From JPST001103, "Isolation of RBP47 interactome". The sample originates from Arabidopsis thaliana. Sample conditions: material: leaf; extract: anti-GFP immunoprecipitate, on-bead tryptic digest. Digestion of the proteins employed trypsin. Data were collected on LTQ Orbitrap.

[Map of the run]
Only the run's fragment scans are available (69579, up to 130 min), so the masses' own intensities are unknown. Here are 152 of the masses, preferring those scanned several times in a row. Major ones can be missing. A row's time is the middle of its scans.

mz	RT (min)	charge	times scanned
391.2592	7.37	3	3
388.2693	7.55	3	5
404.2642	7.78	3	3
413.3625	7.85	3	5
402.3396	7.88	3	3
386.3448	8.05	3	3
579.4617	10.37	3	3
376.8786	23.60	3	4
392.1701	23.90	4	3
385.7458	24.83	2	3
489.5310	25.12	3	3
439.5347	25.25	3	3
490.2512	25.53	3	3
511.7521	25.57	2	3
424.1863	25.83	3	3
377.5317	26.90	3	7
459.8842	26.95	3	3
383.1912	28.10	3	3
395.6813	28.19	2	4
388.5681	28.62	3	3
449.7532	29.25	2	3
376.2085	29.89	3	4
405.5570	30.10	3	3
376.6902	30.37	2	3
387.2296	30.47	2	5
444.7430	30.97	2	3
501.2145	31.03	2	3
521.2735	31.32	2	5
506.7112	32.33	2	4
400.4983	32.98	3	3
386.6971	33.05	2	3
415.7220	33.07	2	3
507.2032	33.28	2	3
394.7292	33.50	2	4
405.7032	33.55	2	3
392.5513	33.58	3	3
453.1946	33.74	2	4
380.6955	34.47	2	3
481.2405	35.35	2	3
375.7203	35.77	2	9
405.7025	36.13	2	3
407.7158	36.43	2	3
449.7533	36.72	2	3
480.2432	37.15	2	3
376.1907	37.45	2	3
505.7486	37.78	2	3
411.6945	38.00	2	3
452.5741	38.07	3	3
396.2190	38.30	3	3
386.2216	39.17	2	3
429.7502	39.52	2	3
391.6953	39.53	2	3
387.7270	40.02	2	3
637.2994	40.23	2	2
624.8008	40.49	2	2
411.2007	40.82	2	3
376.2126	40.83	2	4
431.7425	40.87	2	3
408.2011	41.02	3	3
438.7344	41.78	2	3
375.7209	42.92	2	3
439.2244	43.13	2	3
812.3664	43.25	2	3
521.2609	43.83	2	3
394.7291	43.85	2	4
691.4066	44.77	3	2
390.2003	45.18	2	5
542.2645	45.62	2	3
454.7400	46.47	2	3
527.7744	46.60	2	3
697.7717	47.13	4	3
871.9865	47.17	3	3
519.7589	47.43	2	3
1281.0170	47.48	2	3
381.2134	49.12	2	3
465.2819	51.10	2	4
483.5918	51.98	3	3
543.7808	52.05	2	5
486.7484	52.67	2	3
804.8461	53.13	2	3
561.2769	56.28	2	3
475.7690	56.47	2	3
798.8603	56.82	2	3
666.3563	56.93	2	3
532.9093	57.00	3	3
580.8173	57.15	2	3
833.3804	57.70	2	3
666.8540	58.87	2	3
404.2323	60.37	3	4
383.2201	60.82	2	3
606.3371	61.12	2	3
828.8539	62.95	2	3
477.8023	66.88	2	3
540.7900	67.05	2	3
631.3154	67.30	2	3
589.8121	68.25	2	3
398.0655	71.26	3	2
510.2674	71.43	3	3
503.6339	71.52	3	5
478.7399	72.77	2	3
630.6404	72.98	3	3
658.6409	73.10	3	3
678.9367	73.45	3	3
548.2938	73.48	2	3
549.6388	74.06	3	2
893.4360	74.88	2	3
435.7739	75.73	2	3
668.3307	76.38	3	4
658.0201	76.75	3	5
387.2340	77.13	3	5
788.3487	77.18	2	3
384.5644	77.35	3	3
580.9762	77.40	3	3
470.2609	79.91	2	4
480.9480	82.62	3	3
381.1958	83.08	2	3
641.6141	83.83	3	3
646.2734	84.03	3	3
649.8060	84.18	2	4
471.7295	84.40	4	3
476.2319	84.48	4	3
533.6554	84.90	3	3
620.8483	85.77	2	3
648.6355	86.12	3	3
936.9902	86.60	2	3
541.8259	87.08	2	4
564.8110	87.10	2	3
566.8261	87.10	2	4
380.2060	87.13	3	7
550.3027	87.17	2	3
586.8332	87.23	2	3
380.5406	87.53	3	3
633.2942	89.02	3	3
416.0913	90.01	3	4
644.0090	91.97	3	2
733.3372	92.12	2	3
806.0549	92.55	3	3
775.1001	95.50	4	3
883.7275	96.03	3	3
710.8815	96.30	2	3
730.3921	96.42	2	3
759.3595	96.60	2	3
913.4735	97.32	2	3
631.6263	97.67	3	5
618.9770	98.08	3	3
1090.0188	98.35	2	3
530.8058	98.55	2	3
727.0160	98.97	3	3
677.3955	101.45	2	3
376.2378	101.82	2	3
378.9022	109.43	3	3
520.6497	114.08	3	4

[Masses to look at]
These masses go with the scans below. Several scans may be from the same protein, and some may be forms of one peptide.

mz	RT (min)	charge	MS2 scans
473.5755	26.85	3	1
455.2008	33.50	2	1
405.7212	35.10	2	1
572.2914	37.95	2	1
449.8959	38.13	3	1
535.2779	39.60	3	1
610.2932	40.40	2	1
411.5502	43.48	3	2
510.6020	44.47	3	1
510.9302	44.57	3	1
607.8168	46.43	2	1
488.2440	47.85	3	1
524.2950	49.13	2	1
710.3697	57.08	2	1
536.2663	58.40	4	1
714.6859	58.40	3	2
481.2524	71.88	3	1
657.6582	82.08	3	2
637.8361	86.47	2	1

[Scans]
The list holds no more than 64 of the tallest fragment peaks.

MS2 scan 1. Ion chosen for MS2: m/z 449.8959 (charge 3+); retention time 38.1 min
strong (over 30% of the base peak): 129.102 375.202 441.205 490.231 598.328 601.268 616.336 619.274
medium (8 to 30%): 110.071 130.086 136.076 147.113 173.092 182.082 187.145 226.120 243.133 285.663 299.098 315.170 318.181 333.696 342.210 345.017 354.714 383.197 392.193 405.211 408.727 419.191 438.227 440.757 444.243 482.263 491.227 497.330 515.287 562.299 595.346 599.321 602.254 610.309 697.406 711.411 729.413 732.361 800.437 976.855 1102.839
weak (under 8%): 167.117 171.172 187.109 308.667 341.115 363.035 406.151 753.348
Identified fragments: 129.10 -> y1-H2O, 130.09 -> y1-NH3, 147.11 -> y1, 173.09 -> b3 2+, 308.67 -> b6 2+, 318.18 -> y3, 375.20 -> y4, 444.24 -> b4, 490.23 -> y5, 515.29 -> b5, 598.33 -> b6-H2O, 601.27 -> y6-H2O, 602.25 -> y6-NH3, 610.31 -> y12 2+, 616.34 -> b6, 619.27 -> y6, 711.41 -> b7-H2O, 729.41 -> b7, 732.36 -> y7
Peptide: KSEVATIEDGGNK
Conf.: secure
From: PWWP domain-containing protein 3 (PDP3, Q9FNE4)

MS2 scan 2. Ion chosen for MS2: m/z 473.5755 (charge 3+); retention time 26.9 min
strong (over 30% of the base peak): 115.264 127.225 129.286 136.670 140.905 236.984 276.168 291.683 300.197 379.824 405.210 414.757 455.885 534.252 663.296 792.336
Identified fragments: 276.17 -> y2, 405.21 -> y3, 534.25 -> y4, 663.30 -> y5, 792.34 -> y6
Peptide: KKAEAVEEEETR
Conf.: probable
From: PWWP domain-containing protein 3 (PDP3, Q9FNE4)

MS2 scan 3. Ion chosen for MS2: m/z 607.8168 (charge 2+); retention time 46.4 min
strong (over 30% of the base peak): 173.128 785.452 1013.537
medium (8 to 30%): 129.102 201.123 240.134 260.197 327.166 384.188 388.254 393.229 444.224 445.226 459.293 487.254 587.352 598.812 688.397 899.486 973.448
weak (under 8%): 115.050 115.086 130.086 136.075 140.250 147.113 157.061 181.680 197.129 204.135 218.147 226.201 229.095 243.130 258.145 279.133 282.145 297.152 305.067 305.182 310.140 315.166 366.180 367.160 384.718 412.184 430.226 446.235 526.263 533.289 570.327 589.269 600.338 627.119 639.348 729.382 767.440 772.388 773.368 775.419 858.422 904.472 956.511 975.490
Identified fragments: 129.10 -> y1-H2O, 130.09 -> y1-NH3, 147.11 -> y1, 204.14 -> y2, 240.13 -> b2, 258.15 -> y5-H2O 2+, 305.18 -> y3, 444.22 -> y8-NH3 2+, 533.29 -> y5, 598.81 -> precursor-H2O 2+, 775.42 -> y7, 904.47 -> y8, 975.49 -> y9
Peptide: [-17.0265]-QKAEEIEVTGK
Conf.: probable
From: PWWP domain-containing protein 3 (PDP3, Q9FNE4)
Likely interfering peptide: SLGGNPTQAQLK (2+, m/z 607.33): 201.12 -> b2, 260.20 -> y2, 315.17 -> b4, 388.25 -> y3, 459.29 -> y4, 526.26 -> b6, 587.35 -> y5, 688.40 -> y6, 785.45 -> y7, 956.51 -> y9, 1013.54 -> y10

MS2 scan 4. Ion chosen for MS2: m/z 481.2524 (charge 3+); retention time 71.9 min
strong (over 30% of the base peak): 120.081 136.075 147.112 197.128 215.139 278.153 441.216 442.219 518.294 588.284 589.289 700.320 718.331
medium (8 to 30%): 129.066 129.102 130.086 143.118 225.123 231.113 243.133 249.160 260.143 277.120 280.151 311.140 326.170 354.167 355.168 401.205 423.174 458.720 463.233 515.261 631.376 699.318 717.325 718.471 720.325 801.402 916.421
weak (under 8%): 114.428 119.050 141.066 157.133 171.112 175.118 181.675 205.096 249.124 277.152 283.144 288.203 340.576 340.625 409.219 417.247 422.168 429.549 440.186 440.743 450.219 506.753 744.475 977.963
Identified fragments: 120.08 -> F immonium, 143.12 -> a2, 171.11 -> b2, 175.12 -> y1, 401.21 -> y7 2+, 409.22 -> y3, 458.72 -> y8 2+, 506.75 -> y9-NH3 2+, 515.26 -> y9 2+, 801.40 -> y7, 916.42 -> y8
Peptide: VALEIDGPTHFSR
Conf.: probable
From: RAP domain-containing protein, chloroplastic (RAP, Q8VZE7)

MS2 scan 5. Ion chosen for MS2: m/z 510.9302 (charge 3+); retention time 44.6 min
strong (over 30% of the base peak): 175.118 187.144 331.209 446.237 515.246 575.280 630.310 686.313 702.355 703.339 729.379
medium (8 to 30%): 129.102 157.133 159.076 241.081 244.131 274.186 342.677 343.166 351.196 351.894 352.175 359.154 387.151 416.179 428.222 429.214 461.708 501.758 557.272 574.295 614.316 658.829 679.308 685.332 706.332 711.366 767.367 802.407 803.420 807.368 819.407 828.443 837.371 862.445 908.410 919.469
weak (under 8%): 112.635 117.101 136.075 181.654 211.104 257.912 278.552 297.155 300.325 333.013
Identified fragments: 175.12 -> y1, 187.14 -> a2, 244.13 -> int(KD), 274.19 -> y2, 331.21 -> y3, 343.17 -> y6-H2O 2+, 352.18 -> y6 2+, 359.15 -> int(KDD), 387.15 -> int(DDGV), 416.18 -> int(KDDG), 429.21 -> y4-NH3, 446.24 -> y4, 557.27 -> y5-H2O, 575.28 -> y5, 630.31 -> b6, 658.83 -> y12 2+, 685.33 -> y6-H2O, 686.31 -> y6-NH3, 703.34 -> y6, 711.37 -> b7-H2O, 729.38 -> b7, 802.41 -> y7, 828.44 -> b8
Peptide: TLKDDGVVQEN[+0.9840]GVR
Conf.: secure
From: PWWP domain-containing protein 3 (PDP3, Q9FNE4)

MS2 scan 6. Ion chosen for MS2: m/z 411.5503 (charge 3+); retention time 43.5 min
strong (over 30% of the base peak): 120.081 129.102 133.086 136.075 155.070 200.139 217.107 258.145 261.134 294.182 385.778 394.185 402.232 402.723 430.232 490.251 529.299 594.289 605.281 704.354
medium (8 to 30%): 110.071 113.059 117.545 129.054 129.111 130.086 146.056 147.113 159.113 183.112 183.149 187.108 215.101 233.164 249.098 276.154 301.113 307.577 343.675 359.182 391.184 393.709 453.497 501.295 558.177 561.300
Identified fragments: 129.10 -> y1-H2O, 130.09 -> y1-NH3, 147.11 -> y1, 258.15 -> y2-H2O, 276.15 -> y2, 343.68 -> y6-H2O 2+, 391.18 -> y3, 430.23 -> b4, 490.25 -> y4, 529.30 -> b5, 605.28 -> y5, 704.35 -> y6
Peptide: KSDVVVDVDEK
Conf.: secure
From: PWWP domain-containing protein 3 (PDP3, Q9FNE4)

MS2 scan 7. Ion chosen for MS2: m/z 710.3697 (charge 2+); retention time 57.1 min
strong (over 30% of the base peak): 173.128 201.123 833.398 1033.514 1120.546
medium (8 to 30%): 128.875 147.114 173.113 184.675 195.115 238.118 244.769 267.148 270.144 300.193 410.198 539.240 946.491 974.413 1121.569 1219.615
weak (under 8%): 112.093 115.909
Identified fragments: 147.11 -> y1, 173.13 -> a2, 201.12 -> b2, 300.19 -> b3, 833.40 -> y8, 946.49 -> y9, 1033.51 -> y10, 1120.55 -> y11, 1219.62 -> y12
Peptide: TVVSSLSDNEAAVK
Conf.: probable
From: AP-3 complex subunit delta (DELTA-ADR, Q9C744)

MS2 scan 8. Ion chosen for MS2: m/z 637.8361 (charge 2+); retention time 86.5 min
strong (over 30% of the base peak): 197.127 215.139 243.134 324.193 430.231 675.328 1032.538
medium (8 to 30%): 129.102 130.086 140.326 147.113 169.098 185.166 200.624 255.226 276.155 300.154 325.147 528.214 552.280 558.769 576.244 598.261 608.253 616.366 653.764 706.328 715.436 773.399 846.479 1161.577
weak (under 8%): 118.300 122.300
Identified fragments: 129.10 -> y1-H2O, 130.09 -> y1-NH3, 147.11 -> y1, 215.14 -> a2, 243.13 -> b2, 276.16 -> y2, 300.15 -> b3, 616.37 -> y5, 715.44 -> y6, 846.48 -> y7, 1032.54 -> y9, 1161.58 -> y10
Peptide: LEGEMVNLLEK
Conf.: secure
From: PWWP domain-containing protein 3 (PDP3, Q9FNE4)

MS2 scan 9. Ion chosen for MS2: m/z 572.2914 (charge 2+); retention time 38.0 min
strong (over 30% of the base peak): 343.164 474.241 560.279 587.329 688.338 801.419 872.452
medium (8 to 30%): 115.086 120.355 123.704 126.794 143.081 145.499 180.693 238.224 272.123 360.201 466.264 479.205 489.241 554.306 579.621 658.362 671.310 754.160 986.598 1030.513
Identified fragments: 115.09 -> a2, 143.08 -> b2, 272.12 -> b3, 343.16 -> b4, 360.20 -> y3, 489.24 -> y4, 560.28 -> y5, 671.31 -> y6-NH3, 688.34 -> y6, 801.42 -> y7, 872.45 -> y8
Peptide: AAEALQAEANR
Conf.: secure
From: Protein CROWDED NUCLEI 4 (CRWN4, Q9FLH0)

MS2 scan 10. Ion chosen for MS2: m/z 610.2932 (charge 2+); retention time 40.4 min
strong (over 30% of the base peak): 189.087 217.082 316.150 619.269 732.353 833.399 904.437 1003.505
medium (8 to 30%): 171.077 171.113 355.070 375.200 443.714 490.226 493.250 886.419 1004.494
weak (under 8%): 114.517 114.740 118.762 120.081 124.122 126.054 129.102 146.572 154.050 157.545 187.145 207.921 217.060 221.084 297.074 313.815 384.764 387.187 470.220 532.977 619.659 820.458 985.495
Against scan 1, the neutral mass is about 128.09 Da lighter. The peaks in common include that scan's y4, y5, y6 and y7. Moved by the same mass: that scan's b4 to 316.15 (b3 here), b5 to 387.19 (b4 here).
Identified fragments: 129.10 -> y1-H2O, 171.11 -> int(VA), 189.09 -> a2, 217.08 -> b2, 316.15 -> b3, 375.20 -> y4, 387.19 -> b4, 443.71 -> y9-H2O 2+, 470.22 -> b5-H2O, 490.23 -> y5, 493.25 -> y10-H2O 2+, 619.27 -> y6, 732.35 -> y7, 833.40 -> y8, 886.42 -> y9-H2O, 904.44 -> y9, 985.50 -> y10-H2O, 1003.51 -> y10
Peptide: SEVATIEDGGNK
Conf.: secure
From: PWWP domain-containing protein 3 (PDP3, Q9FNE4)

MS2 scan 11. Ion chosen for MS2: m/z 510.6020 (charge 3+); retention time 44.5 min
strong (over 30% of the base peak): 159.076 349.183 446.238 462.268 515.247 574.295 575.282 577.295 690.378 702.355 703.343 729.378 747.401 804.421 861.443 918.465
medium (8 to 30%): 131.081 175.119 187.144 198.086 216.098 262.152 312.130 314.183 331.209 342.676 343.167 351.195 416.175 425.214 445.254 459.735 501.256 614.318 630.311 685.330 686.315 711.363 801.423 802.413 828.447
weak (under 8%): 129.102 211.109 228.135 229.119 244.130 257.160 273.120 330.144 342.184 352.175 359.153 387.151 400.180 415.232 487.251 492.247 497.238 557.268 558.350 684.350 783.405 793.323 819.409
Against scan 5, the neutral mass is about 0.98 Da lighter. The peaks in common include that scan's b6, b7, b8, y1 and y3. Moved by the same mass: that scan's y4 to 445.25, y5 to 574.30, y6 to 702.36, y7 to 801.42.
Identified fragments: 175.12 -> y1, 187.14 -> a2, 257.16 -> y2-NH3, 314.18 -> y3-NH3, 331.21 -> y3, 342.68 -> y6-H2O 2+, 343.17 -> y6-NH3 2+, 387.15 -> int(DDGV), 400.18 -> int(ENGV), 416.18 -> int(KDDG), 445.25 -> y4, 557.27 -> y5-NH3, 574.30 -> y5, 630.31 -> b6, 684.35 -> y6-H2O, 685.33 -> y6-NH3, 702.36 -> y6, 711.36 -> b7-H2O, 729.38 -> b7, 783.41 -> y7-H2O, 801.42 -> y7, 828.45 -> b8
Peptide: TLKDDGVVQENGVR
Conf.: secure
From: PWWP domain-containing protein 3 (PDP3, Q9FNE4)
Likely interfering peptide: TGGGGLDLSSR (2+, m/z 510.26): 159.08 -> b2, 216.10 -> b3, 262.15 -> y2, 273.12 -> b4, 330.14 -> b5, 349.18 -> y3, 462.27 -> y4, 577.30 -> y5, 690.38 -> y6, 747.40 -> y7, 804.42 -> y8, 861.44 -> y9, 918.47 -> y10

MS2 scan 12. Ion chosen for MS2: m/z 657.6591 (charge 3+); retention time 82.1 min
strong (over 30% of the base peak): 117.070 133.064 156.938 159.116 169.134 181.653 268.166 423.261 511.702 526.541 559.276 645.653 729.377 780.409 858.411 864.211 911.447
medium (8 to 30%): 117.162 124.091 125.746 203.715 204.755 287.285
Identified fragments: 423.26 -> y3, 559.28 -> b5, 729.38 -> b7, 780.41 -> y6, 858.41 -> b8, 911.45 -> y7
Peptide: KTEAEVAETTMEVEYLK
Conf.: probable
From: PWWP domain-containing protein 3 (PDP3, Q9FNE4)

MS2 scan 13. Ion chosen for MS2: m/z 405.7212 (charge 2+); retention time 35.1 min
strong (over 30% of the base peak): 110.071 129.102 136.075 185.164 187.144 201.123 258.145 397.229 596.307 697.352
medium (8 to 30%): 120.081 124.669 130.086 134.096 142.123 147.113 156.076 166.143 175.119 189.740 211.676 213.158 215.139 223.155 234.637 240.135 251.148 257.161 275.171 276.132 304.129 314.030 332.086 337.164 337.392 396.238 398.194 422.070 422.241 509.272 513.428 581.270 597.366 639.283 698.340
Identified fragments: 120.08 -> F immonium, 129.10 -> y1-H2O, 130.09 -> y1-NH3, 147.11 -> y1, 187.14 -> a2, 215.14 -> b2, 257.16 -> y2-H2O, 258.15 -> y2-NH3, 275.17 -> y2, 422.24 -> y3, 509.27 -> y4, 596.31 -> y5, 697.35 -> y6
Peptide: ITSSFQK
Conf.: secure
From: RAP domain-containing protein, chloroplastic (RAP, Q8VZE7)

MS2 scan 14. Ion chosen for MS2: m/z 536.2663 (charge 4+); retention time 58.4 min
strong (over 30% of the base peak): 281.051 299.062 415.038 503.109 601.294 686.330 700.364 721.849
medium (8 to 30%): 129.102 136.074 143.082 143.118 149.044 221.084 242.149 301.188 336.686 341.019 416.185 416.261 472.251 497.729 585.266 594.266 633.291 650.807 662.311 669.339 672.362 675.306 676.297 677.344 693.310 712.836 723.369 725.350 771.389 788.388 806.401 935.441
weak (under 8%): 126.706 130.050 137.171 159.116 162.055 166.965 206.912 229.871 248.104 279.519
Identified fragments: 242.15 -> int(VAA), 416.26 -> y3, 472.25 -> b4, 585.27 -> y10-H2O 2+, 594.27 -> y10 2+, 601.29 -> b5, 650.81 -> y11 2+, 672.36 -> a6, 686.33 -> y12 2+, 700.36 -> b6, 712.84 -> y13-H2O 2+, 721.85 -> y13 2+, 771.39 -> b7, 788.39 -> y7-H2O, 806.40 -> y7, 935.44 -> y8
Peptide: SRVEEVAALDHEESSSLQR
Conf.: secure
From: PWWP domain-containing protein 3 (PDP3, Q9FNE4)

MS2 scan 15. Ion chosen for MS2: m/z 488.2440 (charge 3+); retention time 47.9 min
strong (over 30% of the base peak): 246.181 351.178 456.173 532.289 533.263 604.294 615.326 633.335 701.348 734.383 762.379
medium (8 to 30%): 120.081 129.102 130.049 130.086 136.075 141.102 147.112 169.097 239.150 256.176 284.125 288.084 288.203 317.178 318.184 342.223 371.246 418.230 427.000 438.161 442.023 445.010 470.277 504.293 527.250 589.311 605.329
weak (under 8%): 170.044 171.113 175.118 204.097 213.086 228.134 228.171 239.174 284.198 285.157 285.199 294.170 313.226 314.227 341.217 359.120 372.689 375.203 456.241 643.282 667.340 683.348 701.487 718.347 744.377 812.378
Identified fragments: 120.08 -> b2-NH3 2+, 129.10 -> y1-H2O, 130.09 -> y1-NH3, 141.10 -> int(PA-CO), 147.11 -> y1, 169.10 -> int(PA), 228.17 -> y2-H2O, 239.15 -> b2-NH3, 246.18 -> y2, 256.18 -> b2, 284.13 -> int(PAD), 288.08 -> int(DGD), 351.18 -> y7 2+, 359.12 -> int(ADGD), 372.69 -> b6-H2O 2+, 418.23 -> y4, 456.17 -> int(PADGD), 504.29 -> a4, 532.29 -> b4, 533.26 -> y5, 604.29 -> y6, 615.33 -> b5-H2O, 633.34 -> b5, 701.35 -> y7, 734.38 -> a6, 762.38 -> b6, 812.38 -> y8-H2O
Peptide: VRFETEPADGDVK
Conf.: secure
From: PWWP domain-containing protein 3 (PDP3, Q9FNE4)

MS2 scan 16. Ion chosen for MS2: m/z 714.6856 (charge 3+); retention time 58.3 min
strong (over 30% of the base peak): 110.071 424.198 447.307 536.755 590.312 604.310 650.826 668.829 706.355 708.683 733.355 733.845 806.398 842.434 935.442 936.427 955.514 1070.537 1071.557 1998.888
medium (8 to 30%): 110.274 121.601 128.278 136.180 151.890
Identified fragments: 110.07 -> H immonium, 536.76 -> y9 2+, 604.31 -> b11 2+, 668.83 -> b12 2+, 708.68 -> precursor-H2O 3+, 733.36 -> b13 2+, 806.40 -> y7, 842.43 -> b8, 935.44 -> y8, 955.51 -> b9, 1070.54 -> b10
Peptide: SRVEEVAALDHEESSSLQR
Conf.: probable
From: PWWP domain-containing protein 3 (PDP3, Q9FNE4)

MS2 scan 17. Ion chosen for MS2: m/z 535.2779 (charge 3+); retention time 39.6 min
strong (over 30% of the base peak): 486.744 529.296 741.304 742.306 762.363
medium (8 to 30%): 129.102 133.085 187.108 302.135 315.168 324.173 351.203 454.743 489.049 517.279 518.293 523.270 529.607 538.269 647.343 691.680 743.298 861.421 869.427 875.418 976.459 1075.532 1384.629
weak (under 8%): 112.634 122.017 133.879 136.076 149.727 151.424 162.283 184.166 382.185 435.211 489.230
Compared with scan 6, the neutral mass is about 371.18 Da heavier. Recurring here: scan 6's b5. Moved by the same mass: scan 6's y1 to 518.29 (y4 here), y2 to 647.34 (y5 here), y3 to 762.36 (y6 here), y4 to 861.42 (y7 here), y5 to 976.46 (y8 here).
Identified fragments: 129.10 -> y1-H2O, 302.14 -> int(SDV), 315.17 -> y5-H2O 2+, 324.17 -> y5 2+, 518.29 -> y4, 529.30 -> b5, 529.61 -> precursor-NH3 3+, 538.27 -> y9 2+, 647.34 -> y5, 762.36 -> y6, 861.42 -> y7, 976.46 -> y8, 1075.53 -> y9
Peptide: KSDVVVDVDEKNEK
Conf.: probable
From: PWWP domain-containing protein 3 (PDP3, Q9FNE4)

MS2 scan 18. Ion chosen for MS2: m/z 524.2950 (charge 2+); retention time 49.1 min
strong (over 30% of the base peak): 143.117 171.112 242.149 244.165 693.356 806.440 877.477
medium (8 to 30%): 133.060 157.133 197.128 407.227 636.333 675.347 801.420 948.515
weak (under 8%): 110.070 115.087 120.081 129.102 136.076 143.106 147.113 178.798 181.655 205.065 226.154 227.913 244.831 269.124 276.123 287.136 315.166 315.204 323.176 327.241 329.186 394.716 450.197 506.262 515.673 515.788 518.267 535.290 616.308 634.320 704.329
Identified fragments: 129.10 -> y1-H2O, 136.08 -> Y immonium, 143.12 -> a2, 147.11 -> y1, 171.11 -> b2, 226.15 -> y2-H2O, 242.15 -> b3, 244.17 -> y2, 269.12 -> int(GTQ-H2O), 287.14 -> int(GTQ), 394.72 -> y7-H2O 2+, 407.23 -> y3, 450.20 -> int(GTQY), 535.29 -> y4, 636.33 -> y5, 675.35 -> y6-H2O, 693.36 -> y6, 806.44 -> y7, 877.48 -> y8, 948.52 -> y9
Peptide: VAALGTQYPK
Conf.: secure
From: PWWP domain-containing protein 3 (PDP3, Q9FNE4)

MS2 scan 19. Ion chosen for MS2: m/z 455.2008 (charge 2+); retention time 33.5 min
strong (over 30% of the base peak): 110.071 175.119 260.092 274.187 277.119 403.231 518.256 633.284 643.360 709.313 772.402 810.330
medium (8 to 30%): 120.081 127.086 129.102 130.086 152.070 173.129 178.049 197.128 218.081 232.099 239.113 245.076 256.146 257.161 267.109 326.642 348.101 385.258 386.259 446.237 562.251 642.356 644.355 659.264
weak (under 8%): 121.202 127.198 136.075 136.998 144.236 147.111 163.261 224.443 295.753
Identified fragments: nothing assigned
Peptide: unassigned

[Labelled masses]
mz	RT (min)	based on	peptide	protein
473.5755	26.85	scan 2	KKAEAVEEEETR	PDP3
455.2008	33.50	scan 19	unknown	-
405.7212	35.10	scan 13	ITSSFQK	RAP
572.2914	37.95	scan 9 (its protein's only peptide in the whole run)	AAEALQAEANR	CRWN4 (rests on one peptide)
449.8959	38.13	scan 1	KSEVATIEDGGNK	PDP3
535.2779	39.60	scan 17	KSDVVVDVDEKNEK	PDP3
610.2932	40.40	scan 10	SEVATIEDGGNK	PDP3
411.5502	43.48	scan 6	KSDVVVDVDEK	PDP3
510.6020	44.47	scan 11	TLKDDGVVQENGVR	PDP3
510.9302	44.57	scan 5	TLKDDGVVQEN[+0.9840]GVR	PDP3
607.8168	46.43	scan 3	[-17.0265]-QKAEEIEVTGK	PDP3
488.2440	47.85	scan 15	VRFETEPADGDVK	PDP3
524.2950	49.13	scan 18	VAALGTQYPK	PDP3
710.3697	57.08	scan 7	TVVSSLSDNEAAVK	DELTA-ADR
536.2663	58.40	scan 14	SRVEEVAALDHEESSSLQR	PDP3
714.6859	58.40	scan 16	SRVEEVAALDHEESSSLQR	PDP3
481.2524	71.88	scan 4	VALEIDGPTHFSR	RAP
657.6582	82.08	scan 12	KTEAEVAETTMEVEYLK	PDP3
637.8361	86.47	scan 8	LEGEMVNLLEK	PDP3

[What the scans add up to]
- Scans 1, 2, 3, 5, 6, 8, 10, 11, 12, 14, 15, 16, 17 and 18: 12 peptides of PWWP domain-containing protein 3 (PDP3, Q9FNE4). These scans cover residues 28-41, 49-62, 344-362, 396-408, 441-453, 634-643, 707-717, 799-810, 950-966 and 991-1001 of its 1008 residues.
- Scans 4 and 13: 2 peptides of RAP domain-containing protein, chloroplastic (RAP, Q8VZE7). These scans cover residues 568-574 and 607-619 of its 671 residues.